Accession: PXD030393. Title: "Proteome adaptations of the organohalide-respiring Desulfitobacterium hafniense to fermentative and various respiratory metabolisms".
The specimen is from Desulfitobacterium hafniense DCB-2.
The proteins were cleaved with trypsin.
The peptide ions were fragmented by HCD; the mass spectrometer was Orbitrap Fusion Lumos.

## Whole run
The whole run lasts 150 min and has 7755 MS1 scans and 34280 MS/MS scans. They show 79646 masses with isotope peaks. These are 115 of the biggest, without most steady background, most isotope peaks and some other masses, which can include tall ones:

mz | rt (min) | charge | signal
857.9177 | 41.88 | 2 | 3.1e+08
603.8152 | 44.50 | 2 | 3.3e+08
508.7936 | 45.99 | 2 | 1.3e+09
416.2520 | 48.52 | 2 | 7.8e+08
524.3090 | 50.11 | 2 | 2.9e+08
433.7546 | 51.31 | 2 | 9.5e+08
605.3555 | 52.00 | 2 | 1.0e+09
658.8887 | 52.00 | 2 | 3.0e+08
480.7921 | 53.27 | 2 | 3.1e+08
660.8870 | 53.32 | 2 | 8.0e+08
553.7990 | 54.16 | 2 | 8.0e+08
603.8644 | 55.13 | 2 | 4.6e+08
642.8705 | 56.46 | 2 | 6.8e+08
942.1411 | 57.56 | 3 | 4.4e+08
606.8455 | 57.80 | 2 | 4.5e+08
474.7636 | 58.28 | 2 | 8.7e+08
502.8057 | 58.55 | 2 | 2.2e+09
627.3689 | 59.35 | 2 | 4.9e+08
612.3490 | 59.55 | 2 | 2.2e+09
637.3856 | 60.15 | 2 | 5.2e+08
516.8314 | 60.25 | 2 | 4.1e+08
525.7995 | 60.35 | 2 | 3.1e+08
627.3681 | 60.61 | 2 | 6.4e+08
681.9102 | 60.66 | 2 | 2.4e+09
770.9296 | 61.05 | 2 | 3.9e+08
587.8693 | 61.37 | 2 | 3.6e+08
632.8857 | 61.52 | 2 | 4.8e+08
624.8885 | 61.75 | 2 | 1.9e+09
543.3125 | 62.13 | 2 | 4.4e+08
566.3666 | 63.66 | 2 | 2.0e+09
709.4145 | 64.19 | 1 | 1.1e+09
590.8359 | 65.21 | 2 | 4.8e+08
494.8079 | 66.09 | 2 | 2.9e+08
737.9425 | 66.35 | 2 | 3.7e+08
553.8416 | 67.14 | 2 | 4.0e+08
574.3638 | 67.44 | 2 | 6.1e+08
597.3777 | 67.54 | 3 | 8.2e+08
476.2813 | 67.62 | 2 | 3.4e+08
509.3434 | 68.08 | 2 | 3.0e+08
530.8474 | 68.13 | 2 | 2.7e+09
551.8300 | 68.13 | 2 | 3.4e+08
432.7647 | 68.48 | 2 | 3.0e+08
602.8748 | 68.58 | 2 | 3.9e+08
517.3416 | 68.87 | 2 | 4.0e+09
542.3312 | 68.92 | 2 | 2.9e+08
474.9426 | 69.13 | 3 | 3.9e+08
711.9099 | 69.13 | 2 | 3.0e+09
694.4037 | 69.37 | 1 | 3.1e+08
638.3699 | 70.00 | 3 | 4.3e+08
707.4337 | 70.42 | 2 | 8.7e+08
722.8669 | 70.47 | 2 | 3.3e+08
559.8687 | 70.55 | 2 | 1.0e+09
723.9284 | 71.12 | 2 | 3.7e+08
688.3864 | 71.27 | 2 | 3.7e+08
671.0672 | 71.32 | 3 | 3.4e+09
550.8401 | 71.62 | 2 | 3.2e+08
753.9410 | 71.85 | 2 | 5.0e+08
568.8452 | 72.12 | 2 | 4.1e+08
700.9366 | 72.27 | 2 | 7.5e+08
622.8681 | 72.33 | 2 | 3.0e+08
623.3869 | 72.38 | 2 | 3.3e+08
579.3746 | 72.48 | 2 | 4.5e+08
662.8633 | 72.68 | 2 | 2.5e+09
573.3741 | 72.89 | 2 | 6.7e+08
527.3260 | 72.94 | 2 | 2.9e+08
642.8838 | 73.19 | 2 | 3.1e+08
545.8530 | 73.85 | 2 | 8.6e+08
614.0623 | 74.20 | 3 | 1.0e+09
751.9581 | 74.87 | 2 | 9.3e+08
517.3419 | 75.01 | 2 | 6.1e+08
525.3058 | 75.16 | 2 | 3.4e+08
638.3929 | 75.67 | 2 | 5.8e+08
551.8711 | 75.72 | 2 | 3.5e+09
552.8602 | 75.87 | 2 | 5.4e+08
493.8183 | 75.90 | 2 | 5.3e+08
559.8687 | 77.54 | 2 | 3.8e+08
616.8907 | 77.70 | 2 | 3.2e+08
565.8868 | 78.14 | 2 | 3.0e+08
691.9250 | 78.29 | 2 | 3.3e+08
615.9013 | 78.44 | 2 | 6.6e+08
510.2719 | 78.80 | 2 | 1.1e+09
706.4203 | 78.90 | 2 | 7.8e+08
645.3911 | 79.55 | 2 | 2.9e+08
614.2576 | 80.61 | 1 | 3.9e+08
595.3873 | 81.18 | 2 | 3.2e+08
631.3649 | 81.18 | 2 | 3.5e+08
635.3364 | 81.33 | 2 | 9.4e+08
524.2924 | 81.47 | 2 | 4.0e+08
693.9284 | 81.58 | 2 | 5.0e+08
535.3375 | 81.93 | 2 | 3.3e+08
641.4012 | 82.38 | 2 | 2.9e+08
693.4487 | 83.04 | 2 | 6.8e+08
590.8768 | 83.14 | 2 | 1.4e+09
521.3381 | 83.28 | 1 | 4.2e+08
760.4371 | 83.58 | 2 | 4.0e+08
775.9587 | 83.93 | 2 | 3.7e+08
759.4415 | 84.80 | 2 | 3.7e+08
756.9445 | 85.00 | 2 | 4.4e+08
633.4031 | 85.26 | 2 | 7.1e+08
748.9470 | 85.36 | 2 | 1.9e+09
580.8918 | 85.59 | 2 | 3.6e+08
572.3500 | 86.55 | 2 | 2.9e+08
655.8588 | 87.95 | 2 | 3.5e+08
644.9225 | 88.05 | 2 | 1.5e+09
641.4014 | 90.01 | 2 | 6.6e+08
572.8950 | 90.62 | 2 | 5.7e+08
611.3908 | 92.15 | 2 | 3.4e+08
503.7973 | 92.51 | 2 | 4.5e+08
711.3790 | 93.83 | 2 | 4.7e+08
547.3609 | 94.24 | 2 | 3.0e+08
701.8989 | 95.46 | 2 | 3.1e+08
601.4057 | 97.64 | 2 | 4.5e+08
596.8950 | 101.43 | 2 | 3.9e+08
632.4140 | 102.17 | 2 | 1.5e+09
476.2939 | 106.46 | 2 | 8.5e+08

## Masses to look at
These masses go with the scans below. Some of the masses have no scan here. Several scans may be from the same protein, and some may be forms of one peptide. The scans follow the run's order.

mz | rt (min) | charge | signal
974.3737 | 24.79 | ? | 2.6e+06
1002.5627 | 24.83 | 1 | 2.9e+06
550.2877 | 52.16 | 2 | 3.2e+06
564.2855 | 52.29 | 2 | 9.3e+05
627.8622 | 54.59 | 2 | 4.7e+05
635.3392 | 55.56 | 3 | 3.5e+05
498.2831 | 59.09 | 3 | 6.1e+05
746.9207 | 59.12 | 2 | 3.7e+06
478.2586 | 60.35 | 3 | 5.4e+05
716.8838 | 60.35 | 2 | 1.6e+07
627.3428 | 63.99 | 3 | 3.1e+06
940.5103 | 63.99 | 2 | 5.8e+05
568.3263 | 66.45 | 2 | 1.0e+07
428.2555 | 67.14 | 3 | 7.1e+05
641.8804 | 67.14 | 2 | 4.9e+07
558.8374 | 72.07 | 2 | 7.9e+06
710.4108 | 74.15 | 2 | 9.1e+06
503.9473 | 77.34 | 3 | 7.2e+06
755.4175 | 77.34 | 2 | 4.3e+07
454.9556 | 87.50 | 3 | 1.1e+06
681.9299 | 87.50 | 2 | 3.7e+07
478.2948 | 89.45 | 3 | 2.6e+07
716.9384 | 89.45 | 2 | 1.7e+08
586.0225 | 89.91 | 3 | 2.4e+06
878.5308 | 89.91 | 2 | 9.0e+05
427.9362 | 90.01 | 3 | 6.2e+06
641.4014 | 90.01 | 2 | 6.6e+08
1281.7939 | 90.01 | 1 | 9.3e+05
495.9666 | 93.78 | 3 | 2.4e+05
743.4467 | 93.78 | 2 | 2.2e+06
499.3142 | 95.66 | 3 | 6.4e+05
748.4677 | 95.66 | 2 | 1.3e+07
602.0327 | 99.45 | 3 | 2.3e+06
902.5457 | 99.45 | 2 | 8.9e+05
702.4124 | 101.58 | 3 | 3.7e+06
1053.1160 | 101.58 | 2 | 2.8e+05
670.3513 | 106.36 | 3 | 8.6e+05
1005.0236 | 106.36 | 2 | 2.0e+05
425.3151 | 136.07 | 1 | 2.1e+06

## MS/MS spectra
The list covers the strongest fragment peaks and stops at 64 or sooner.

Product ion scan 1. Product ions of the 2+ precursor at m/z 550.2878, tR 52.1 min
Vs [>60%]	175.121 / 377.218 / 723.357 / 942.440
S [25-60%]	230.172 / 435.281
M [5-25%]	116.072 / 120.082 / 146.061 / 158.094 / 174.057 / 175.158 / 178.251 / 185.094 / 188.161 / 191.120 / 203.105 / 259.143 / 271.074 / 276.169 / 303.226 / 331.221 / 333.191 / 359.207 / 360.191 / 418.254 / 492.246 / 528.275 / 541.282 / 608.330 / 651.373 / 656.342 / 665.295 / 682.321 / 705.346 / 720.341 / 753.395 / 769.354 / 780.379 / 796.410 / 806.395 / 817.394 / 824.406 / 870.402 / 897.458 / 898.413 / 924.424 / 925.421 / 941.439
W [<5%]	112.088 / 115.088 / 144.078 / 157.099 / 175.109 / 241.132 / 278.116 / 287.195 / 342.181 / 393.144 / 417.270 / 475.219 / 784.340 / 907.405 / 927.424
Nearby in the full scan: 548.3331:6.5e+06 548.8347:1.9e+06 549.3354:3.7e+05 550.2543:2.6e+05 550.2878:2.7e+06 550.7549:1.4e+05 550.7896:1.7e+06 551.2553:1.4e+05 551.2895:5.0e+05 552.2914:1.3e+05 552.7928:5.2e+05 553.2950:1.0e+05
Peptide: (+229.16)-TSW(+3.99)DTTR, fairly high
Source protein: Extracellular solute-binding protein family 5 (Dhaf_0337, B8G0Y5)
Peak identities: 112.088 = imm(R-NH3); 158.094 = y1-NH3; 175.109 = int TT-CO; 175.121 = y1; 185.094 = int TT-H2O; 203.105 = int TT; 230.172 = intact tag; 259.143 = y2-NH3; 276.169 = y2; 278.116 = int SW(+3.99); 303.226 = a1; 331.221 = b1; 359.207 = y3-H2O; 360.191 = y3-NH3; 377.218 = y3; 393.144 = int SW(+3.99)D; 418.254 = b2; 475.219 = y4-NH3; 492.246 = y4; 541.282 = precursor-H2O^2; 608.330 = b3; 665.295 = y5-NH3; 682.321 = y5; 705.346 = b4-H2O; 723.357 = b4; 769.354 = y6; 796.410 = a5; 806.395 = b5-H2O; 824.406 = b5

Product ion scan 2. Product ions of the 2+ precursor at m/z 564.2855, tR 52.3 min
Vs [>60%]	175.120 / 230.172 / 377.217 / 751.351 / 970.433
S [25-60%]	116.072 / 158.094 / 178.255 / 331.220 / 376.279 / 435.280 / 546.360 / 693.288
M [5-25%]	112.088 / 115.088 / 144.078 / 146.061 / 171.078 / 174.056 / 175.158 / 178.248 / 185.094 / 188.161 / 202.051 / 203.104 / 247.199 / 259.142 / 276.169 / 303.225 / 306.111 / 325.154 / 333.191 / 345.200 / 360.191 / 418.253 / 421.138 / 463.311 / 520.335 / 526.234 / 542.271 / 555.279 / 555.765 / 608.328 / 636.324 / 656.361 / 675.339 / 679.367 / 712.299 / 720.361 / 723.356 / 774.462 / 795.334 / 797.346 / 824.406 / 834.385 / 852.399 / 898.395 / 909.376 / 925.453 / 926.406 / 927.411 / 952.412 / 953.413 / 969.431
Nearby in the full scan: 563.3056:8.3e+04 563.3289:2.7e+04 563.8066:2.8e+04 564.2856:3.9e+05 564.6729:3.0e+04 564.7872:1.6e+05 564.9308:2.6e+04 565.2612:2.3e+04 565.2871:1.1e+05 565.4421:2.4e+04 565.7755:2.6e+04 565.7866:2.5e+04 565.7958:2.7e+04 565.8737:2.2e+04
Against scan 1, this peptide measures about 28.00 Da heavier. The peaks in common include scan 1's b1, b2, y1, y2 and y3. Moved by the same mass: that scan's b3 to 636.324, b4 to 751.351, b5 to 852.399, y6 to 797.346.
Peptide: (+229.16)-TSW(+31.99)DTTR, fairly high
Source protein: Extracellular solute-binding protein family 5 (Dhaf_0337, B8G0Y5)
Peak identities: 112.088 = imm(R-NH3); 158.094 = y1-NH3; 175.120 = y1; 230.172 = intact tag; 259.142 = y2-NH3; 276.169 = y2; 303.225 = a1; 331.220 = b1; 360.191 = y3-NH3; 377.217 = y3; 418.253 = b2; 421.138 = int SW(+31.99)D; 555.279 = precursor-H2O^2; 555.765 = precursor-NH3^2; 608.328 = a3; 636.324 = b3; 693.288 = y5-NH3; 723.356 = a4; 751.351 = b4; 797.346 = y6; 824.406 = a5; 834.385 = b5-H2O; 852.399 = b5

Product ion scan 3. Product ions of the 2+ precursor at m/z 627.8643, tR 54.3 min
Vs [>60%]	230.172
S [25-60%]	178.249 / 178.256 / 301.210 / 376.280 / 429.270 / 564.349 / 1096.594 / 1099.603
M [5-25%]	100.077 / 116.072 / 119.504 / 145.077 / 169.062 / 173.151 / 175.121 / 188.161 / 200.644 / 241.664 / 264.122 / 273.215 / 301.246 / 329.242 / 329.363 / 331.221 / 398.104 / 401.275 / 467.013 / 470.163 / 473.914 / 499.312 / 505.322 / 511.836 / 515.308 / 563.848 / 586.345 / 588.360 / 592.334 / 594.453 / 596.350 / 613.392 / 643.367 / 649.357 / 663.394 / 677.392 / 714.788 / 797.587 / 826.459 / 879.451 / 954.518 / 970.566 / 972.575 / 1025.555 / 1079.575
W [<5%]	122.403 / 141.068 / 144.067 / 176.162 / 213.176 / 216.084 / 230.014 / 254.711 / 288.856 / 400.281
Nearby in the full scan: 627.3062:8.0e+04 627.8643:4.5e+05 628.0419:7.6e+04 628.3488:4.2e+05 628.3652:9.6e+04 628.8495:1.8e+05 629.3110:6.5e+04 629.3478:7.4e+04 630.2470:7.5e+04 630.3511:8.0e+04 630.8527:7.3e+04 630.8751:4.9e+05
Peptide: (+229.16)-AQYGTEK(+229.16), high
Source protein: NADH dehydrogenase (Quinone) (Dhaf_1397, B8FNS8)
Peak identities: 230.172 = intact tag; 273.215 = a1; 301.210 = b1; 376.280 = y1; 401.275 = a2; 429.270 = b2; 505.322 = y2; 588.360 = y3-H2O; 592.334 = b3; 649.357 = b4; 663.394 = y4; 826.459 = y5; 879.451 = b6; 954.518 = y6

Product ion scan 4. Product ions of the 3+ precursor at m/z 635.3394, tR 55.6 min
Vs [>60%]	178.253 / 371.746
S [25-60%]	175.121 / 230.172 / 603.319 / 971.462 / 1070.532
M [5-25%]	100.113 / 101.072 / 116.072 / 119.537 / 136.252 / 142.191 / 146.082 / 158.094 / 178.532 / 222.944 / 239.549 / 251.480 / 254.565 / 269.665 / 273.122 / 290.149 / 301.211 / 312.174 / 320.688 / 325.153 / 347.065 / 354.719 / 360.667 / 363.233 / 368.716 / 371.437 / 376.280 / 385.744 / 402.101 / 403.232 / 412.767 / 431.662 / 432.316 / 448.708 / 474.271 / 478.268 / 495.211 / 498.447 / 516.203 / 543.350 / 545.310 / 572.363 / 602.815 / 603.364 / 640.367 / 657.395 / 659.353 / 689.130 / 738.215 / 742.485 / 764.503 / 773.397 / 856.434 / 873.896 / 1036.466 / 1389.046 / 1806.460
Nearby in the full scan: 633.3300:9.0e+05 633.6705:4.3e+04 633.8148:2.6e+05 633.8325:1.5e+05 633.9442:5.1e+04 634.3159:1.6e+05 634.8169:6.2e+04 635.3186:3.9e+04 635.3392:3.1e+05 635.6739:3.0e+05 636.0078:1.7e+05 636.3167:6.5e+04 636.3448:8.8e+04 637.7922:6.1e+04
Peptide: (+229.16)-KGQNIVDM(+15.99)NNAAIDR, low; K(+229.16)GQNIVDM(+15.99)NNAAIDR, low
Source protein: Pyruvate:ferredoxin oxidoreductase (Dhaf_0054, B8FY18)
Peak identities (first sequence): 101.072 = imm(Q); 158.094 = y1-NH3; 175.121 = y1; 230.172 = intact tag; 273.122 = y2-NH3; 290.149 = y2; 320.688 = b4-NH3^2; 385.744 = b5^2; 403.232 = y3; 474.271 = y4; 543.350 = b3; 545.310 = y5; 640.367 = b4-NH3; 657.395 = b4; 659.353 = y6; 773.397 = y7; 856.434 = y8-CH4SO; 971.462 = y9-CH4SO; 1070.532 = y10-CH4SO

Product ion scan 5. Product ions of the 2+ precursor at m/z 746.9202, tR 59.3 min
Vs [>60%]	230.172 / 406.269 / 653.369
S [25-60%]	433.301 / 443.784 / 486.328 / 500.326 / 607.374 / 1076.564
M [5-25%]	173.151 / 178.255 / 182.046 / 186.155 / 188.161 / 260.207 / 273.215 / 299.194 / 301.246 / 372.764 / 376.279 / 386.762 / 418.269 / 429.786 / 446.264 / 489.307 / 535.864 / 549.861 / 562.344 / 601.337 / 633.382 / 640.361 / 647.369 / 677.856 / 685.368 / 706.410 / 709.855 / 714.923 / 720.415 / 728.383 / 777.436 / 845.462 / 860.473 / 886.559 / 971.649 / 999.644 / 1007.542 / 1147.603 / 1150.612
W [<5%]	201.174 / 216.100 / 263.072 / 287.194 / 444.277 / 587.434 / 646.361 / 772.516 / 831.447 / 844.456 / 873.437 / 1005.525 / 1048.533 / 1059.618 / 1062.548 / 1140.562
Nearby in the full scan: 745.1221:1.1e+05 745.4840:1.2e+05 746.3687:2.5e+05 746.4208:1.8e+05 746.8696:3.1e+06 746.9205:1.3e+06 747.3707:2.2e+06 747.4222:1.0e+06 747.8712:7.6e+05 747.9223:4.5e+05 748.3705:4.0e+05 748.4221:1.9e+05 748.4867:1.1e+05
Peptide: (+229.16)-K(+229.16)GQNIVDM(+15.99)N, high
Source protein: Pyruvate:ferredoxin oxidoreductase (Dhaf_0054, B8FY18)
Peak identities: 216.100 = y2-CH4SO; 230.172 = intact tag; 263.072 = y2-NH3; 443.784 = b4^2; 500.326 = b5^2; 549.861 = b6^2; 587.434 = b1; 607.374 = b7^2; 714.923 = precursor-CH4SO^2; 772.516 = b3; 886.559 = b4; 971.649 = a5; 999.644 = b5

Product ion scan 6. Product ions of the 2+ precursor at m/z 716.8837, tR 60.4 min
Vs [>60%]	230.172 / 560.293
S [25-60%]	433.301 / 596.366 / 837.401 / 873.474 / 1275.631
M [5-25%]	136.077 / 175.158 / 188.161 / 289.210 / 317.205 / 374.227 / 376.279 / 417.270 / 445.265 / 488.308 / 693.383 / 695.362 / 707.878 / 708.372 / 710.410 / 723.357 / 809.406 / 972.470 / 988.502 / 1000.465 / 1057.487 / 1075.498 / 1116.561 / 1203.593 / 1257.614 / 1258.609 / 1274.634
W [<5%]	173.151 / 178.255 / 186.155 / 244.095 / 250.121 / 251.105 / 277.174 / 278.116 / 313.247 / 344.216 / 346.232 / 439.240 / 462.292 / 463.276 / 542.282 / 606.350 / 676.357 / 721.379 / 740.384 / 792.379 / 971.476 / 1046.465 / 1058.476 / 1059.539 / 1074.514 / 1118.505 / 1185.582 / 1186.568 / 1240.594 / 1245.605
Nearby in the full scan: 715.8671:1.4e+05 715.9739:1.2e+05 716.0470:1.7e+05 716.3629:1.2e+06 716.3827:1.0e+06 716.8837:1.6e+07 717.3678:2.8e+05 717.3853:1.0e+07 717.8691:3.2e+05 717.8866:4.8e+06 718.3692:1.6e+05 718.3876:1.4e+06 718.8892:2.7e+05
Peptide: (+229.16)-SGADYNYGK(+229.16), high
Source protein: Extracellular solute-binding protein family 5 (Dhaf_0337, B8G0Y5)
Peak identities: 136.077 = imm(Y); 230.172 = intact tag; 244.095 = int GAD; 250.121 = int YN-CO; 278.116 = int YN; 289.210 = a1; 317.205 = b1; 346.232 = a2; 374.227 = b2; 376.279 = y1; 417.270 = a3; 433.301 = y2; 445.265 = b3; 542.282 = b4-H2O; 560.293 = b4; 596.366 = y3; 693.383 = y4-NH3; 695.362 = a5; 707.878 = precursor-H2O^2; 708.372 = precursor-NH3^2; 710.410 = y4; 723.357 = b5; 809.406 = a6; 837.401 = b6; 873.474 = y5; 971.476 = y6-NH3; 972.470 = a7; 988.502 = y6; 1000.465 = b7; 1057.487 = b8; 1059.539 = y7; 1116.561 = y8

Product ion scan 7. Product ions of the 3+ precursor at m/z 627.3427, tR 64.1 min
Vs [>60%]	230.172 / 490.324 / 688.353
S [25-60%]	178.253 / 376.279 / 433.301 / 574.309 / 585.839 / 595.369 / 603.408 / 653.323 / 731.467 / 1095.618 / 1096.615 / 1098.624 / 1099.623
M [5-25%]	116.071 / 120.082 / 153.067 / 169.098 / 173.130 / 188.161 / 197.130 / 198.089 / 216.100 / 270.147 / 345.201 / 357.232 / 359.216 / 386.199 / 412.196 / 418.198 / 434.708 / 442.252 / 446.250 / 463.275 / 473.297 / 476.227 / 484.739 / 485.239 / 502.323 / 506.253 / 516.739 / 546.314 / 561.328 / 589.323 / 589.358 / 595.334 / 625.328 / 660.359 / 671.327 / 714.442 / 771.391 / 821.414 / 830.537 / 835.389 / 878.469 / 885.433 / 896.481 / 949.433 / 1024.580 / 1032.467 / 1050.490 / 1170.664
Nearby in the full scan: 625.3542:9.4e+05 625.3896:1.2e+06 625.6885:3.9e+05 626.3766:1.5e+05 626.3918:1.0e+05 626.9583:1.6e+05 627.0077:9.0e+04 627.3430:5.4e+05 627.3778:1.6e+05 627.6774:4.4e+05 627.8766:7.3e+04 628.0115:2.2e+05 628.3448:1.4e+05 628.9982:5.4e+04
Peptide: (+229.16)-DTQNM(+15.99)NTVQINK(+229.16), high
Source protein: ABC transporter related (Dhaf_4923, B8G0I1)
Peak identities: 230.172 = intact tag; 345.201 = b1; 376.279 = y1; 446.250 = b2; 473.297 = y2-NH3; 490.324 = y2; 546.314 = a3; 574.309 = b3; 603.408 = y3; 660.359 = a4; 671.327 = b4-NH3; 688.353 = b4; 714.442 = y4-NH3; 731.467 = y4; 771.391 = b5-CH4SO; 830.537 = y5; 835.389 = b5; 885.433 = b6-CH4SO; 949.433 = b6; 1032.467 = b7-H2O; 1050.490 = b7

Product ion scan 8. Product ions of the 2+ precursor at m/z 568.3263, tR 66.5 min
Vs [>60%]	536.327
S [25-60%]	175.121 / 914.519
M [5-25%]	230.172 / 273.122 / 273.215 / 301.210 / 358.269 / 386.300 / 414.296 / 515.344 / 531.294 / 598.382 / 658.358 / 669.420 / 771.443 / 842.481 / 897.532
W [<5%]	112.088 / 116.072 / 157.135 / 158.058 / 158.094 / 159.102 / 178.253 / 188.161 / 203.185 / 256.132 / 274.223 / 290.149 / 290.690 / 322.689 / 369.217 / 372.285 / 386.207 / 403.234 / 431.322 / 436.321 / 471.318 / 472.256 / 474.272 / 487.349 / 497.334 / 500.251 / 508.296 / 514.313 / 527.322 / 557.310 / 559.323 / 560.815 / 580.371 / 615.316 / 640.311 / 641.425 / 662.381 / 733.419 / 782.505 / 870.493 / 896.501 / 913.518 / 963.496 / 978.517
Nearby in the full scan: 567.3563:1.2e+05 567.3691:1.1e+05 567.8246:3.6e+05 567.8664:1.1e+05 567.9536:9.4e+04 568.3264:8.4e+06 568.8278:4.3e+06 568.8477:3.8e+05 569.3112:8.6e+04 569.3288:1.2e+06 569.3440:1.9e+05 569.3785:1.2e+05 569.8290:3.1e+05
Peptide: (+229.16)-AITM(+15.99)AIDR, high
Source protein: Extracellular solute-binding protein family 5 (Dhaf_0337, B8G0Y5)
Peak identities: 112.088 = imm(R-NH3); 158.094 = y1-NH3; 175.121 = y1; 230.172 = intact tag; 273.122 = y2-NH3; 273.215 = a1; 290.149 = y2; 301.210 = b1; 386.207 = y3-NH3; 386.300 = a2; 403.234 = y3; 414.296 = b2; 474.272 = y4; 487.349 = a3; 497.334 = b3-H2O; 515.344 = b3; 536.327 = precursor-CH4SO^2; 557.310 = y5-CH4SO; 559.323 = precursor-H2O^2; 598.382 = b4-CH4SO; 658.358 = y6-CH4SO; 662.381 = b4; 669.420 = b5-CH4SO; 733.419 = b5; 771.443 = y7-CH4SO; 782.505 = b6-CH4SO; 897.532 = b7-CH4SO

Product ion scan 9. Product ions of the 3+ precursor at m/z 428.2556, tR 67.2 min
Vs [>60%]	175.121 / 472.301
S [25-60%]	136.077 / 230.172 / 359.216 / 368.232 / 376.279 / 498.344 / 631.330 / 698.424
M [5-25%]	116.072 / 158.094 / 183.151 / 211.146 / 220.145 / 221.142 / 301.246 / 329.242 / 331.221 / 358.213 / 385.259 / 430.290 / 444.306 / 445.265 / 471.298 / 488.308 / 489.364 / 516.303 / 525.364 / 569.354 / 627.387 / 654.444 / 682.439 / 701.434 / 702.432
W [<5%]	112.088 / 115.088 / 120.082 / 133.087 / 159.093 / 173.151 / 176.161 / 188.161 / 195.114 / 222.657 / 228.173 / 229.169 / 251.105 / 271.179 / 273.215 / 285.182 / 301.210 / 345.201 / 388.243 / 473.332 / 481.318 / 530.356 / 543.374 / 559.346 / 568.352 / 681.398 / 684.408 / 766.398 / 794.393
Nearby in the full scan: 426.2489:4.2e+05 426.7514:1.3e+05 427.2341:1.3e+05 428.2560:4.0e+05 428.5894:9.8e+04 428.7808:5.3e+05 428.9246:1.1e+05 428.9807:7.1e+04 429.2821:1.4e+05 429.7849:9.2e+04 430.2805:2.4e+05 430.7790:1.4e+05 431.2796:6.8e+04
Peptide: (+229.16)-ASGADYIK(+229.16), high
Source protein: Deoxyribose-phosphate aldolase (deoC, B8FUK9)
Peak identities: 136.077 = imm(Y); 230.172 = intact tag; 273.215 = a1; 301.210 = b1; 376.279 = y1; 388.243 = b2; 445.265 = b3; 488.308 = a4; 489.364 = y2; 516.303 = b4; 631.330 = b5; 766.398 = a6; 794.393 = b6

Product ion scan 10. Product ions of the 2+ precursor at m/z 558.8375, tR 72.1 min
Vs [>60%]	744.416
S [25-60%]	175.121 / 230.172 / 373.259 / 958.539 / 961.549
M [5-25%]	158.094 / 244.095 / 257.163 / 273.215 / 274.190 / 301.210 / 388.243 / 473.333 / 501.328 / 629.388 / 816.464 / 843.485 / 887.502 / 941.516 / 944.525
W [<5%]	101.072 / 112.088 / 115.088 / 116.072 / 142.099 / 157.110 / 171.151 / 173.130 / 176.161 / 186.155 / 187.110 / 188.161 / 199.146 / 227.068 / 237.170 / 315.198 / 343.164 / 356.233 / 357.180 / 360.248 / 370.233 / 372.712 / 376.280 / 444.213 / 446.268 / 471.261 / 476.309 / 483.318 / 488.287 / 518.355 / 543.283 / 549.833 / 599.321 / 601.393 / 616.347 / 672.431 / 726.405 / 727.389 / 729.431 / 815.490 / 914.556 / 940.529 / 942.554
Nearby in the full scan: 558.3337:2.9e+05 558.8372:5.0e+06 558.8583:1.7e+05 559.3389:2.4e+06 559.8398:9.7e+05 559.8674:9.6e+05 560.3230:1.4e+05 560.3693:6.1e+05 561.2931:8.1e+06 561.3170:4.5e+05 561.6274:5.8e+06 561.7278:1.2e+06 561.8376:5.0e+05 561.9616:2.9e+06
Peptide: (+229.16)-ASLQDVVR, high
Source protein: Membrane dipeptidase (Dhaf_3100, B8G062)
Peak identities: 101.072 = imm(Q); 112.088 = imm(R-NH3); 157.110 = y1-H2O; 158.094 = y1-NH3; 171.151 = int VV-CO; 175.121 = y1; 199.146 = int VV; 230.172 = intact tag; 244.095 = int QD; 257.163 = y2-NH3; 273.215 = a1; 274.190 = y2; 301.210 = b1; 343.164 = int QDV; 356.233 = y3-NH3; 357.180 = int LQD; 360.248 = a2; 370.233 = b2-H2O; 373.259 = y3; 388.243 = b2; 444.213 = int SLQD; 471.261 = y4-NH3; 473.333 = a3; 483.318 = b3-H2O; 488.287 = y4; 501.328 = b3; 549.833 = precursor-H2O^2; 599.321 = y5-NH3; 601.393 = a4; 616.347 = y5; 629.388 = b4; 726.405 = b5-H2O; 727.389 = b5-NH3; 729.431 = y6; 744.416 = b5; 815.490 = a6; 816.464 = y7; 843.485 = b6; 914.556 = a7; 942.554 = b7

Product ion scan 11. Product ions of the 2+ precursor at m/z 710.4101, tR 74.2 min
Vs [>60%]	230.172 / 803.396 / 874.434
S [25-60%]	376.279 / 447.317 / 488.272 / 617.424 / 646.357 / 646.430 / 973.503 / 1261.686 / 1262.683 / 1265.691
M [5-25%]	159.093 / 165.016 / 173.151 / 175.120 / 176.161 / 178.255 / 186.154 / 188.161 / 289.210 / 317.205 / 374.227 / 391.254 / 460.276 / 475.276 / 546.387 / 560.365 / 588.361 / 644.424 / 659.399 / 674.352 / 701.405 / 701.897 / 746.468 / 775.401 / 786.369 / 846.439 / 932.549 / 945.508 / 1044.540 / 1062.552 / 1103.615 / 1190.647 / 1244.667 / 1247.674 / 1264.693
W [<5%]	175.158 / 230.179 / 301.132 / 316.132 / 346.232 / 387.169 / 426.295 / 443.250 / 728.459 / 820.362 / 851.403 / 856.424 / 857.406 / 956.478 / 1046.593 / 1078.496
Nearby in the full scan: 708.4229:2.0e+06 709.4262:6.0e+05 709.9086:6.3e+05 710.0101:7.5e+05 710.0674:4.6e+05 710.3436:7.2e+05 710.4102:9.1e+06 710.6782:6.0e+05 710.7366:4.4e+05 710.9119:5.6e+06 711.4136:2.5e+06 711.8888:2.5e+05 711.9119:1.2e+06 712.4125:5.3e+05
Peptide: (+229.16)-SGNWEAVAK(+229.16), high
Source protein: Deoxyribose-phosphate aldolase (deoC, B8FUK9)
Peak identities: 159.093 = imm(W); 230.172 = intact tag; 289.210 = a1; 301.132 = int NW; 316.132 = int WE; 317.205 = b1; 346.232 = a2; 374.227 = b2; 376.279 = y1; 387.169 = int WEA; 447.317 = y2; 460.276 = a3; 488.272 = b3; 546.387 = y3; 617.424 = y4; 646.357 = a4; 674.352 = b4; 701.405 = precursor-H2O^2; 701.897 = precursor-NH3^2; 728.459 = y5-H2O; 746.468 = y5; 775.401 = a5; 786.369 = b5-NH3; 803.396 = b5; 846.439 = a6; 856.424 = b6-H2O; 857.406 = b6-NH3; 874.434 = b6; 932.549 = y6; 945.508 = a7; 956.478 = b7-NH3; 973.503 = b7; 1044.540 = b8; 1046.593 = y7; 1103.615 = y8

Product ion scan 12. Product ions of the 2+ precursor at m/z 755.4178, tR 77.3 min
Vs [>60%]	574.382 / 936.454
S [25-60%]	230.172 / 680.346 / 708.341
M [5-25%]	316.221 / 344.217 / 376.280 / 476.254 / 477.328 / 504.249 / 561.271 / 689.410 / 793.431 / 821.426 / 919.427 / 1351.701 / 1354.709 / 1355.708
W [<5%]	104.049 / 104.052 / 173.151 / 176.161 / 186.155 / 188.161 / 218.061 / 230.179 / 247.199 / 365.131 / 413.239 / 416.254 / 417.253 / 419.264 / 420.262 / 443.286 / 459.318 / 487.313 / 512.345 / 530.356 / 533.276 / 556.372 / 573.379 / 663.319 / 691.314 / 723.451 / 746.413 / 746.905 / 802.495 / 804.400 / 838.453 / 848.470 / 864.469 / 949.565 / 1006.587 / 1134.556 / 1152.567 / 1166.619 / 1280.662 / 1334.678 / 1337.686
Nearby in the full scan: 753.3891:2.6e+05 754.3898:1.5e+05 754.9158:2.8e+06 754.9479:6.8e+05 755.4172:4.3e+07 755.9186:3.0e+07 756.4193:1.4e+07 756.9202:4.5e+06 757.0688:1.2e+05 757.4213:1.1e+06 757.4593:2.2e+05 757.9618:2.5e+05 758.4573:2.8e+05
Peptide: (+229.16)-NC(+57.02)GFIDPTK(+229.16), high
Source protein: NADH dehydrogenase (Quinone) (Dhaf_1397, B8FNS8)
Peak identities: 218.061 = int C(+57.02)G; 230.172 = intact tag; 316.221 = a1; 344.217 = b1; 365.131 = int C(+57.02)GF; 376.280 = y1; 459.318 = y2-H2O; 476.254 = a2; 477.328 = y2; 504.249 = b2; 533.276 = a3; 556.372 = y3-H2O; 561.271 = b3; 574.382 = y3; 680.346 = a4; 689.410 = y4; 691.314 = b4-NH3; 708.341 = b4; 746.413 = precursor-H2O^2; 746.905 = precursor-NH3^2; 793.431 = a5; 802.495 = y5; 804.400 = b5-NH3; 821.426 = b5; 919.427 = b6-NH3; 936.454 = b6; 949.565 = y6; 1006.587 = y7; 1134.556 = b8; 1166.619 = y8

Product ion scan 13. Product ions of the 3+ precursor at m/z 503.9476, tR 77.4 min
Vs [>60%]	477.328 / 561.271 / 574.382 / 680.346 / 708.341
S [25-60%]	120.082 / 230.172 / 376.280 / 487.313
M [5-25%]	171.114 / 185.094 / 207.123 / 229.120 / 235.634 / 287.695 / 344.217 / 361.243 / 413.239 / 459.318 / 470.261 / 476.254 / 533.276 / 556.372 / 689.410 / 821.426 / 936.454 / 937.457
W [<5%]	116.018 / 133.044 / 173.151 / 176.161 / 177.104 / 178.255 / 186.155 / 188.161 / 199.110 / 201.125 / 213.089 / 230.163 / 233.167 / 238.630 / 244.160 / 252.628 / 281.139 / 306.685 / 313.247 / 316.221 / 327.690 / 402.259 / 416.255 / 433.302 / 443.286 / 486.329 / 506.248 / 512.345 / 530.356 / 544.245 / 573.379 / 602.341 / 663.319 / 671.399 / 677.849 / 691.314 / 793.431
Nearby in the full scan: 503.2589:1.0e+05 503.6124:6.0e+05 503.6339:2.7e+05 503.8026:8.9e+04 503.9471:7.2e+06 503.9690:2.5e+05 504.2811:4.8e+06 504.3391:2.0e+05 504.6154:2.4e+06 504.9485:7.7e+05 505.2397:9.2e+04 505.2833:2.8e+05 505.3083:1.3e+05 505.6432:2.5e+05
Same neutral mass as scan 12, in a different charge state and at about the same time. The peaks in common include scan 12's b3, b4, b5, b6, y1, y2, y3 and y4.
Peptide: (+229.16)-NC(+57.02)GFIDPTK(+229.16), high
Source protein: NADH dehydrogenase (Quinone) (Dhaf_1397, B8FNS8)
Peak identities: 120.082 = imm(F); 133.044 = imm(C(cam)); 171.114 = int PT-CO; 185.094 = int DP-CO; 199.110 = int PT; 201.125 = int ID-CO; 213.089 = int DP; 229.120 = int ID; 230.163 = y2-H2O^2; 230.172 = intact tag; 287.695 = y3^2; 316.221 = a1; 344.217 = b1; 376.280 = y1; 459.318 = y2-H2O; 476.254 = a2; 477.328 = y2; 533.276 = a3; 544.245 = b3-NH3; 556.372 = y3-H2O; 561.271 = b3; 574.382 = y3; 671.399 = y4-H2O; 680.346 = a4; 689.410 = y4; 691.314 = b4-NH3; 708.341 = b4; 793.431 = a5; 821.426 = b5; 936.454 = b6; 937.457 = b6 13C

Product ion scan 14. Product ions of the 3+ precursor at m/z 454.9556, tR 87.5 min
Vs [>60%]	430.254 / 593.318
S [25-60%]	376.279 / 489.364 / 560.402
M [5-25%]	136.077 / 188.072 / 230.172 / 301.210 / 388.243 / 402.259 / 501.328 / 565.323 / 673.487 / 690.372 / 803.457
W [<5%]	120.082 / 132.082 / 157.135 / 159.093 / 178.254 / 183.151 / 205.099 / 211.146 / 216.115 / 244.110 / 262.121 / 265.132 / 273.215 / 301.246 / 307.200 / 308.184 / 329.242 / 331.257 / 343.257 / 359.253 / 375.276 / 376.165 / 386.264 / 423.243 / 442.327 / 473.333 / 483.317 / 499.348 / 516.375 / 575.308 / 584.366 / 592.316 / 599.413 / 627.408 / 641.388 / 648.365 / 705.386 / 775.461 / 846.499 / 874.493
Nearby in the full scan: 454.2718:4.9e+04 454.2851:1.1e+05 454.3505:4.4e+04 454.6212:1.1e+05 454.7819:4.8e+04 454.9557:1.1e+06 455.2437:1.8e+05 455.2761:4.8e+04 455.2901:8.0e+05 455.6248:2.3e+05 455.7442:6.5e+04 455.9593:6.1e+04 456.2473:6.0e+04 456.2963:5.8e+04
Peptide: (+229.16)-AEYPLAIK(+229.16), high
Source protein: NADH dehydrogenase (Quinone) (Dhaf_1397, B8FNS8)
Peak identities: 136.077 = imm(Y); 183.151 = int PL-CO; 211.146 = int PL; 230.172 = intact tag; 273.215 = a1; 301.210 = b1; 359.253 = y1-NH3; 376.279 = y1; 402.259 = a2; 430.254 = b2; 489.364 = y2; 560.402 = y3; 565.323 = a3; 575.308 = b3-H2O; 593.318 = b3; 673.487 = y4; 690.372 = b4; 775.461 = a5; 803.457 = b5; 846.499 = a6; 874.493 = b6

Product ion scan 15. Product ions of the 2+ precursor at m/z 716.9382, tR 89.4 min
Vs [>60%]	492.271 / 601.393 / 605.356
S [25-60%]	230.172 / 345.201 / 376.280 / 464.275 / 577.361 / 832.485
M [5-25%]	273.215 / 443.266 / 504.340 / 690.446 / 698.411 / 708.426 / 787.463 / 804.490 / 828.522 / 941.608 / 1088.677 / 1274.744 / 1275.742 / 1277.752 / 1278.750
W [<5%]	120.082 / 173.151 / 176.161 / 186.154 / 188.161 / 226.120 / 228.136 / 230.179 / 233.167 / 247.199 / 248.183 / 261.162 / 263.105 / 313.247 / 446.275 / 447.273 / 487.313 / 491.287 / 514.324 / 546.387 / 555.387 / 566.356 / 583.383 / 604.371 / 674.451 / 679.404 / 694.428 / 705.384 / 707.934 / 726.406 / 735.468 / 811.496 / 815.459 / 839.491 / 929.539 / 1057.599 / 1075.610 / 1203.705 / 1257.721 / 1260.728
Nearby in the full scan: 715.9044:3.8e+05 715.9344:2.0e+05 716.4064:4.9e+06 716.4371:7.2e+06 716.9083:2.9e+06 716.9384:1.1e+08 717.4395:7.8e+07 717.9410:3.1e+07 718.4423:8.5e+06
Peptide: (+229.16)-DFILNPQK(+229.16), high
Source protein: PRC-barrel domain-containing protein (Dhaf_3061, B8G023)
Peak identities: 120.082 = imm(F); 226.120 = int PQ; 228.136 = int LN; 230.172 = intact tag; 233.167 = int FI-CO; 261.162 = int FI; 345.201 = b1; 376.280 = y1; 464.275 = a2; 487.313 = y2-NH3; 492.271 = b2; 504.340 = y2; 577.361 = a3; 583.383 = y3-H2O; 601.393 = y3; 605.356 = b3; 698.411 = y4-NH3; 707.934 = precursor-H2O^2; 708.426 = precursor-NH3^2; 804.490 = a5; 811.496 = y5-NH3; 815.459 = b5-NH3; 828.522 = y5; 832.485 = b5; 929.539 = b6; 941.608 = y6; 1057.599 = b7; 1088.677 = y7

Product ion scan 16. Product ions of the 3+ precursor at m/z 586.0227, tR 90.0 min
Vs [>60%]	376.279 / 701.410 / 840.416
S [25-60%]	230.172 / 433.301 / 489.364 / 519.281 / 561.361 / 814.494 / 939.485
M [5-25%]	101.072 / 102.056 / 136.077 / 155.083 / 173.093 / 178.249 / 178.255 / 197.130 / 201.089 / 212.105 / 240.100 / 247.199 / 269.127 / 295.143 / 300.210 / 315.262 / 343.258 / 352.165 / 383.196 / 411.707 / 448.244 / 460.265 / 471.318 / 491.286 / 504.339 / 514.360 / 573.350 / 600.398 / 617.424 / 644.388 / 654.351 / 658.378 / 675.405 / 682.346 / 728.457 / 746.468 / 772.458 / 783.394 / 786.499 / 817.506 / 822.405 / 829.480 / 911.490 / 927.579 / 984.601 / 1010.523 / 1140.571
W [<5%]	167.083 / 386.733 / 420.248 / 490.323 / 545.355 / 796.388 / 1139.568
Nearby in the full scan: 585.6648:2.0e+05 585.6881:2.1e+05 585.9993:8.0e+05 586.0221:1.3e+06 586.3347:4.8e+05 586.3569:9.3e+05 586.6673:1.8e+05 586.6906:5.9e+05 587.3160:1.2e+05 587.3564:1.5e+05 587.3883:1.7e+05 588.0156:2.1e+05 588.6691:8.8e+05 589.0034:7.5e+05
Peptide: (+229.16)-TEIAGLIGPNGAGK(+229.16), high
Source protein: ABC transporter related (Dhaf_4923, B8G0I1)
Peak identities: 102.056 = imm(E); 155.083 = int GP; 212.105 = int PN; 230.172 = intact tag; 269.127 = int GPN; 376.279 = y1; 386.733 = y6^2; 433.301 = y2; 460.265 = b2; 504.339 = y3; 545.355 = a3; 561.361 = y4; 573.350 = b3; 644.388 = b4; 658.378 = y5-NH3; 675.405 = y5; 701.410 = b5; 772.458 = y6; 786.499 = a6; 814.494 = b6; 829.480 = y7; 927.579 = b7; 984.601 = b8

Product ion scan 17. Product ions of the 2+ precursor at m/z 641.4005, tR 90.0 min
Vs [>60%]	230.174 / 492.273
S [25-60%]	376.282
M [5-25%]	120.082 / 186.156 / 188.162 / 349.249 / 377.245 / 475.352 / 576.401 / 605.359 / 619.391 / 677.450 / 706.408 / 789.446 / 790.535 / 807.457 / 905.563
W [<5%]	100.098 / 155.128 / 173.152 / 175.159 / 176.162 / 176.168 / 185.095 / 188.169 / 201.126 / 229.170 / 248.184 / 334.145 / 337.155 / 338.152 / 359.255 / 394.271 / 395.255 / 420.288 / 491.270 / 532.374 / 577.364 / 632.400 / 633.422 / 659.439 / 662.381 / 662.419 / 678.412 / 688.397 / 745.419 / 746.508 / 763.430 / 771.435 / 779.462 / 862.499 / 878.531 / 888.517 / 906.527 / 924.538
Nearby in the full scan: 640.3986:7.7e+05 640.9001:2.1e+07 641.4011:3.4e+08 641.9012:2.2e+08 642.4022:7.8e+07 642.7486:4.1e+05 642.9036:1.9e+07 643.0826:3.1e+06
Peptide: (+229.16)-FDITTVK(+229.16), high
Source protein: Pyruvate:ferredoxin oxidoreductase (Dhaf_0054, B8FY18)
Peak identities: 120.082 = imm(F); 201.126 = int TV; 230.174 = intact tag; 349.249 = a1; 359.255 = y1-NH3; 376.282 = y1; 377.245 = b1; 475.352 = y2; 492.273 = b2; 576.401 = y3; 577.364 = a3; 605.359 = b3; 632.400 = precursor-H2O^2; 659.439 = y4-H2O; 677.450 = y4; 678.412 = a4; 688.397 = b4-H2O; 706.408 = b4; 779.462 = a5; 789.446 = b5-H2O; 790.535 = y5; 807.457 = b5; 878.531 = a6; 888.517 = b6-H2O; 905.563 = y6; 906.527 = b6

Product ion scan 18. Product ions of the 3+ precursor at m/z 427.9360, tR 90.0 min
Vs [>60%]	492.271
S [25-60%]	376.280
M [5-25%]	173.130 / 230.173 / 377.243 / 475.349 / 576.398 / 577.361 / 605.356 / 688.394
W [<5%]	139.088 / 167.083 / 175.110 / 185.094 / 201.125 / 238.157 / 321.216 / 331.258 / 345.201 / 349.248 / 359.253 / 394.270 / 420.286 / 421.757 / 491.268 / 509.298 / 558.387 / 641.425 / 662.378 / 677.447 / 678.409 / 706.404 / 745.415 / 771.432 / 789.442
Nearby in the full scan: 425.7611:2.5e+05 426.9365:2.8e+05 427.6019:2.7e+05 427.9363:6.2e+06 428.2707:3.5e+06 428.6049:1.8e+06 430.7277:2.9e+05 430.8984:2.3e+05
The same neutral mass as scan 17, at another charge and at about the same time. Shared peaks include scan 17's b1, b2, b3, b4, y1, y2, y3 and y4.
Peptide: (+229.16)-FDITTVK(+229.16), high
Source protein: Pyruvate:ferredoxin oxidoreductase (Dhaf_0054, B8FY18)
Peak identities: 173.130 = int TV-CO; 201.125 = int TV; 230.173 = intact tag; 349.248 = a1; 359.253 = y1-NH3; 376.280 = y1; 377.243 = b1; 475.349 = y2; 492.271 = b2; 558.387 = y3-H2O; 576.398 = y3; 577.361 = a3; 605.356 = b3; 677.447 = y4; 678.409 = a4; 688.394 = b4-H2O; 706.404 = b4; 789.442 = b5-H2O

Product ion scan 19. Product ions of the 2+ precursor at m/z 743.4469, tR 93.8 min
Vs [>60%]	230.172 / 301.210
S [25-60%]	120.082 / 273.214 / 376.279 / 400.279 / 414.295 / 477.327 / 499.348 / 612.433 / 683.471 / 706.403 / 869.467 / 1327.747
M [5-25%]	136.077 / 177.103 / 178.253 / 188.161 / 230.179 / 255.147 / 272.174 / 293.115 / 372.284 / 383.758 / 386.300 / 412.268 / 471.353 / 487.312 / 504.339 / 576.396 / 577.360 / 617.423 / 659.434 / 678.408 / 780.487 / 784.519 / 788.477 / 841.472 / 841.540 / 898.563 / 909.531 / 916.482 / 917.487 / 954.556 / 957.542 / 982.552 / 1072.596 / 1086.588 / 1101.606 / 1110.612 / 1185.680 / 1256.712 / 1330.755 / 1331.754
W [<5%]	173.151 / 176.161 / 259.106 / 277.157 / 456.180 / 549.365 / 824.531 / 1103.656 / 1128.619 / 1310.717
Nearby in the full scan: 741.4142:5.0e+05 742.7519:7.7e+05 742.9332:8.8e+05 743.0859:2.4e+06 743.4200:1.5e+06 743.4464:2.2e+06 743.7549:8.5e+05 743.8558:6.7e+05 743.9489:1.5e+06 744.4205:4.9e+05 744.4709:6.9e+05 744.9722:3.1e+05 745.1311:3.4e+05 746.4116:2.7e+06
Peptide: (+229.16)-AIYEYLQK(+229.16), high
Source protein: Putative transcriptional regulator, GntR family (Dhaf_3288, B8G2F6)
Peak identities: 136.077 = imm(Y); 230.172 = intact tag; 273.214 = a1; 301.210 = b1; 376.279 = y1; 386.300 = a2; 414.295 = b2; 456.180 = int YEY; 487.312 = y2-NH3; 504.339 = y2; 549.365 = a3; 577.360 = b3; 617.423 = y3; 678.408 = a4; 706.403 = b4; 780.487 = y4; 841.472 = a5; 869.467 = b5; 909.531 = y5; 954.556 = a6; 982.552 = b6; 1072.596 = y6; 1110.612 = b7; 1185.680 = y7

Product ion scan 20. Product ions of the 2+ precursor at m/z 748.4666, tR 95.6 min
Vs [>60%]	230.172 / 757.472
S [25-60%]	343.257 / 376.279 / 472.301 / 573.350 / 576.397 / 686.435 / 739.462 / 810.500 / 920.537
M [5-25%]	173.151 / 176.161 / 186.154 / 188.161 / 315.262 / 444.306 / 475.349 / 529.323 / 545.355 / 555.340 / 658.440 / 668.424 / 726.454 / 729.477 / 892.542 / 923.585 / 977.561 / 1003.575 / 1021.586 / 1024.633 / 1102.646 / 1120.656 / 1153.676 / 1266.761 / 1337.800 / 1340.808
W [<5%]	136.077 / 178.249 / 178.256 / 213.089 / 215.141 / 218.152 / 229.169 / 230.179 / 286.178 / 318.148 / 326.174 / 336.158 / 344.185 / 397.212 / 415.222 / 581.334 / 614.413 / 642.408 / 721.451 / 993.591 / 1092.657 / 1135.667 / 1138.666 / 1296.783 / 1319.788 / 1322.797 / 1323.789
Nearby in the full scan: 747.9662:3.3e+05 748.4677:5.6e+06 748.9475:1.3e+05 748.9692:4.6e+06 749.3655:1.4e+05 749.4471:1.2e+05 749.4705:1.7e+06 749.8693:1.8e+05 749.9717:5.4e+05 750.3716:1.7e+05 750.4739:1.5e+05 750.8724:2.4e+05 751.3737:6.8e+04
Peptide: (+229.16)-LETLAYTVK(+229.16), high
Source protein: NADH dehydrogenase (Quinone) (Dhaf_1397, B8FNS8)
Peak identities: 136.077 = imm(Y); 215.141 = int TL; 230.172 = intact tag; 286.178 = int TLA; 315.262 = a1; 318.148 = int AYT-H2O; 326.174 = int ETL-H2O; 336.158 = int AYT; 343.257 = b1; 344.185 = int ETL; 376.279 = y1; 415.222 = int ETLA; 444.306 = a2; 472.301 = b2; 475.349 = y2; 545.355 = a3; 555.340 = b3-H2O; 573.350 = b3; 576.397 = y3; 658.440 = a4; 668.424 = b4-H2O; 686.435 = b4; 721.451 = y4-H2O; 729.477 = a5; 739.462 = y4; 757.472 = b5; 810.500 = y5; 892.542 = a6; 920.537 = b6; 923.585 = y6; 993.591 = a7; 1003.575 = b7-H2O; 1021.586 = b7; 1024.633 = y7; 1092.657 = a8; 1102.646 = b8-H2O; 1120.656 = b8; 1135.667 = y8-H2O; 1153.676 = y8

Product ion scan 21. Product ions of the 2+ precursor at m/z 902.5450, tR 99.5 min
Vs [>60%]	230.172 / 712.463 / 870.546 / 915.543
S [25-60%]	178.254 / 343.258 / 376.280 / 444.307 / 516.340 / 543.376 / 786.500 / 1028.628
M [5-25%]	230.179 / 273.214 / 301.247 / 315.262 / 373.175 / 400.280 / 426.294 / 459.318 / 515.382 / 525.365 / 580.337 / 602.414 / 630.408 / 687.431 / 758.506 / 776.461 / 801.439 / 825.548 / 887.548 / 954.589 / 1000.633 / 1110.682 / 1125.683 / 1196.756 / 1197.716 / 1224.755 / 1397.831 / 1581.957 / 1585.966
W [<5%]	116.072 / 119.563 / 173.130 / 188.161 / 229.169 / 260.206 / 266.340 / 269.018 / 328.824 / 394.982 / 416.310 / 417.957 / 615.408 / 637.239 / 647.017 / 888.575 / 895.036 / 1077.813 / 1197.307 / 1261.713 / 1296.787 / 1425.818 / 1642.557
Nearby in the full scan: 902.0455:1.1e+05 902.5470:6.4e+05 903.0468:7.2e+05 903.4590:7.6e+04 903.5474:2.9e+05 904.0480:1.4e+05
Peptide: (+229.16)-LTVSGVELPVGM(+15.99)K(+229.16), high
Source protein: Phospho-2-dehydro-3-deoxyheptonate aldolase (Dhaf_2517, B8FUD1)
Peak identities: 230.172 = intact tag; 315.262 = a1; 343.258 = b1; 373.175 = int SGVE; 376.280 = y1; 416.310 = a2; 426.294 = b2-H2O; 444.307 = b2; 459.318 = y2-CH4SO; 515.382 = a3; 516.340 = y3-CH4SO; 525.365 = b3-H2O; 543.376 = b3; 580.337 = y3; 602.414 = a4; 615.408 = y4-CH4SO; 630.408 = b4; 687.431 = b5; 712.463 = y5-CH4SO; 758.506 = a6; 776.461 = y5; 786.500 = b6; 825.548 = y6-CH4SO; 870.546 = precursor-CH4SO^2; 887.548 = a7; 915.543 = b7; 954.589 = y7-CH4SO; 1000.633 = a8; 1028.628 = b8; 1110.682 = y9-CH4SO; 1125.683 = b9; 1196.756 = a10; 1197.716 = y10-CH4SO; 1224.755 = b10; 1261.713 = y10; 1296.787 = y11-CH4SO; 1397.831 = y12-CH4SO

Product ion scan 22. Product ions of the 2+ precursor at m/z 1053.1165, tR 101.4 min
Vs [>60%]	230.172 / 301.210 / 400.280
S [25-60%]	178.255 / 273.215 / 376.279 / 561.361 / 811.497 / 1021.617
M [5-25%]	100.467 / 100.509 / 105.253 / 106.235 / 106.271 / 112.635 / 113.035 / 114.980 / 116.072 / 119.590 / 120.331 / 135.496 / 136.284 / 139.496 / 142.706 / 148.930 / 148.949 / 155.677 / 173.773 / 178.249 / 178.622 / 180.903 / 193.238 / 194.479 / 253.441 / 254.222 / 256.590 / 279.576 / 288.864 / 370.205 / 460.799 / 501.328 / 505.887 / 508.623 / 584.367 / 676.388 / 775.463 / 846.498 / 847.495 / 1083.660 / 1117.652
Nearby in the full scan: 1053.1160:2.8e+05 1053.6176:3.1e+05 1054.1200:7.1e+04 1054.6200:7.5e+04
Peptide: (+229.16)-AVTM(+15.99)LNIASIAVDGQK(+229.16), high
Source protein: Extracellular solute-binding protein family 5 (Dhaf_0337, B8G0Y5)
Peak identities: 230.172 = intact tag; 273.215 = a1; 301.210 = b1; 376.279 = y1; 400.280 = b2; 501.328 = b3; 561.361 = y3; 584.367 = b4-CH4SO; 676.388 = y4; 775.463 = y5; 811.497 = b6-CH4SO; 846.498 = y6; 1117.652 = y9

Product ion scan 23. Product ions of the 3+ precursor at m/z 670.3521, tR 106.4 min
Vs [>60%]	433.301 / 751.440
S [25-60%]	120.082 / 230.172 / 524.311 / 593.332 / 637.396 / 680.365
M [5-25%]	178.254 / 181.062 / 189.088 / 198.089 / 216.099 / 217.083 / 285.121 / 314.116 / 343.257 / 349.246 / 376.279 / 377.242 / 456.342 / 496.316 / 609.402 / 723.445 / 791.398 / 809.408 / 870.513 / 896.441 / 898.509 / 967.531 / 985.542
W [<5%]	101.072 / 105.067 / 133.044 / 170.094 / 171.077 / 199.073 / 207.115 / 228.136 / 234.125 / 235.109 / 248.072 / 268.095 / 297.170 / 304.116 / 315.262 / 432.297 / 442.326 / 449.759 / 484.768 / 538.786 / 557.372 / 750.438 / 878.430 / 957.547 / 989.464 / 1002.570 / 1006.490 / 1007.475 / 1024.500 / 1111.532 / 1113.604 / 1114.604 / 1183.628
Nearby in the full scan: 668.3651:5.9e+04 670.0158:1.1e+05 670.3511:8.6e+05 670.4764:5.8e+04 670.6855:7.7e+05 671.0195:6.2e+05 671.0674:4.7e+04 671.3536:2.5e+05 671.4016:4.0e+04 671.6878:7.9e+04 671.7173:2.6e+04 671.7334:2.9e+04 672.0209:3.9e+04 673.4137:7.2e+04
Peptide: (+229.16)-FFLNFSQSESC(+57.02)GK(+229.16), high
Source protein: NADH dehydrogenase (Quinone) (Dhaf_1397, B8FNS8)
Peak identities: 101.072 = imm(Q); 120.082 = imm(F); 133.044 = imm(C(cam)); 189.088 = int SE-CO; 198.089 = int SQ-H2O; 199.073 = int SE-H2O; 207.115 = int FS-CO; 216.099 = int SQ; 217.083 = int SE; 228.136 = int LN; 230.172 = intact tag; 235.109 = int FS; 248.072 = int SC(+57.02); 297.170 = y3^2; 304.116 = int SES; 349.246 = a1; 376.279 = y1; 377.242 = b1; 433.301 = y2; 496.316 = a2; 524.311 = b2; 593.332 = y3; 609.402 = a3; 637.396 = b3; 680.365 = y4; 723.445 = a4; 751.440 = b4; 791.398 = y5-H2O; 809.408 = y5; 870.513 = a5; 878.430 = y6-H2O; 896.441 = y6; 898.509 = b5; 957.547 = a6; 967.531 = b6-H2O; 985.542 = b6; 1006.490 = y7-H2O; 1007.475 = y7-NH3; 1024.500 = y7; 1111.532 = y8; 1113.604 = b7; 1114.604 = b7 13C

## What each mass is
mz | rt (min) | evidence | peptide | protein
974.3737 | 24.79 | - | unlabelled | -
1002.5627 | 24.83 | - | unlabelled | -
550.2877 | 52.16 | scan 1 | (+229.16)-TSW(+3.99)DTTR | Extracellular solute-binding protein family 5 (B8G0Y5)
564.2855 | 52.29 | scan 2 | (+229.16)-TSW(+31.99)DTTR | Extracellular solute-binding protein family 5 (B8G0Y5)
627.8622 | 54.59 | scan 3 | (+229.16)-AQYGTEK(+229.16) | NADH dehydrogenase (Quinone) (B8FNS8)
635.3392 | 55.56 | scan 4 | (+229.16)-KGQNIVDM(+15.99)NNAAIDR (site uncertain) | Pyruvate:ferredoxin oxidoreductase (B8FY18)
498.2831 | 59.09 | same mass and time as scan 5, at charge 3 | (+229.16)-K(+229.16)GQNIVDM(+15.99)N | Pyruvate:ferredoxin oxidoreductase (B8FY18)
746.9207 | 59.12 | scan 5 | (+229.16)-K(+229.16)GQNIVDM(+15.99)N | Pyruvate:ferredoxin oxidoreductase (B8FY18)
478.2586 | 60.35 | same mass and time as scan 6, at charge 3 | (+229.16)-SGADYNYGK(+229.16) | Extracellular solute-binding protein family 5 (B8G0Y5)
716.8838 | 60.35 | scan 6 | (+229.16)-SGADYNYGK(+229.16) | Extracellular solute-binding protein family 5 (B8G0Y5)
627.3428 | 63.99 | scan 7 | (+229.16)-DTQNM(+15.99)NTVQINK(+229.16) | ABC transporter related (B8G0I1)
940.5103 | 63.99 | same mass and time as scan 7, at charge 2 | (+229.16)-DTQNM(+15.99)NTVQINK(+229.16) | ABC transporter related (B8G0I1)
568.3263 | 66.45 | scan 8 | (+229.16)-AITM(+15.99)AIDR | Extracellular solute-binding protein family 5 (B8G0Y5)
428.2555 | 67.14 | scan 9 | (+229.16)-ASGADYIK(+229.16) | deoC
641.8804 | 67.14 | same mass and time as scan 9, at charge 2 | (+229.16)-ASGADYIK(+229.16) | deoC
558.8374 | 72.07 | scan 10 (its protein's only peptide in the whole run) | (+229.16)-ASLQDVVR | Membrane dipeptidase (B8G062) (rests on one peptide)
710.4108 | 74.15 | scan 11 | (+229.16)-SGNWEAVAK(+229.16) | deoC
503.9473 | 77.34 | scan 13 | (+229.16)-NC(+57.02)GFIDPTK(+229.16) | NADH dehydrogenase (Quinone) (B8FNS8)
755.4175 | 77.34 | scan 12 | (+229.16)-NC(+57.02)GFIDPTK(+229.16) | NADH dehydrogenase (Quinone) (B8FNS8)
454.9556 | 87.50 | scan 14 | (+229.16)-AEYPLAIK(+229.16) | NADH dehydrogenase (Quinone) (B8FNS8)
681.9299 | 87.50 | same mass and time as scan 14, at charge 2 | (+229.16)-AEYPLAIK(+229.16) | NADH dehydrogenase (Quinone) (B8FNS8)
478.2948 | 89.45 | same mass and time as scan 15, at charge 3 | (+229.16)-DFILNPQK(+229.16) | PRC-barrel domain-containing protein (B8G023)
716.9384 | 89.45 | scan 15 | (+229.16)-DFILNPQK(+229.16) | PRC-barrel domain-containing protein (B8G023)
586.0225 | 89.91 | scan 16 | (+229.16)-TEIAGLIGPNGAGK(+229.16) | ABC transporter related (B8G0I1)
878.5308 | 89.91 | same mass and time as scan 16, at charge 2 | (+229.16)-TEIAGLIGPNGAGK(+229.16) | ABC transporter related (B8G0I1)
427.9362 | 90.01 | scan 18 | (+229.16)-FDITTVK(+229.16) | Pyruvate:ferredoxin oxidoreductase (B8FY18)
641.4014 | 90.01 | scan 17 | (+229.16)-FDITTVK(+229.16) | Pyruvate:ferredoxin oxidoreductase (B8FY18)
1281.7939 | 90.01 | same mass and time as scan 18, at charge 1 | (+229.16)-FDITTVK(+229.16) | Pyruvate:ferredoxin oxidoreductase (B8FY18)
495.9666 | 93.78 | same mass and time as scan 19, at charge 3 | (+229.16)-AIYEYLQK(+229.16) | Putative transcriptional regulator, GntR family (B8G2F6)
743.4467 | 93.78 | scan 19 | (+229.16)-AIYEYLQK(+229.16) | Putative transcriptional regulator, GntR family (B8G2F6)
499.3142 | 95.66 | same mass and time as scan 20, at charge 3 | (+229.16)-LETLAYTVK(+229.16) | NADH dehydrogenase (Quinone) (B8FNS8)
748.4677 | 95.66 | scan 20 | (+229.16)-LETLAYTVK(+229.16) | NADH dehydrogenase (Quinone) (B8FNS8)
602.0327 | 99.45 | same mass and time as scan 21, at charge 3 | (+229.16)-LTVSGVELPVGM(+15.99)K(+229.16) | Phospho-2-dehydro-3-deoxyheptonate aldolase (B8FUD1)
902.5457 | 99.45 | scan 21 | (+229.16)-LTVSGVELPVGM(+15.99)K(+229.16) | Phospho-2-dehydro-3-deoxyheptonate aldolase (B8FUD1)
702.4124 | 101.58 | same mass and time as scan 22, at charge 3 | (+229.16)-AVTM(+15.99)LNIASIAVDGQK(+229.16) | Extracellular solute-binding protein family 5 (B8G0Y5)
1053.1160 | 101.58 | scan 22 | (+229.16)-AVTM(+15.99)LNIASIAVDGQK(+229.16) | Extracellular solute-binding protein family 5 (B8G0Y5)
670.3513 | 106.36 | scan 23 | (+229.16)-FFLNFSQSESC(+57.02)GK(+229.16) | NADH dehydrogenase (Quinone) (B8FNS8)
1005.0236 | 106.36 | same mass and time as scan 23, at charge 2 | (+229.16)-FFLNFSQSESC(+57.02)GK(+229.16) | NADH dehydrogenase (Quinone) (B8FNS8)
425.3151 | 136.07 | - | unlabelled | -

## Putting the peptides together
- Scans 1, 2, 6, 8 and 22: 4 peptides of Extracellular solute-binding protein family 5 (Dhaf_0337, B8G0Y5). These scans cover residues 63-69, 136-151, 291-298 and 437-445 of its 521 residues.
- Scans 3, 12, 13, 14, 20 and 23: 5 peptides of NADH dehydrogenase (Quinone) (Dhaf_1397, B8FNS8). These scans cover residues 123-131, 238-245, 341-347, 445-457 and 488-496 of its 597 residues.
- Scans 4, 5, 17 and 18: 3 peptides of Pyruvate:ferredoxin oxidoreductase (Dhaf_0054, B8FY18). These scans cover residues 591-605 and 793-799 of its 1176 residues.
- Scans 7 and 16: 2 peptides of ABC transporter related (Dhaf_4923, B8G0I1). These scans cover residues 37-50 and 74-85 of its 264 residues.
- Scans 9 and 11: 2 peptides of Deoxyribose-phosphate aldolase (deoC, B8FUK9). These scans cover residues 102-110 and 149-156 of its 218 residues.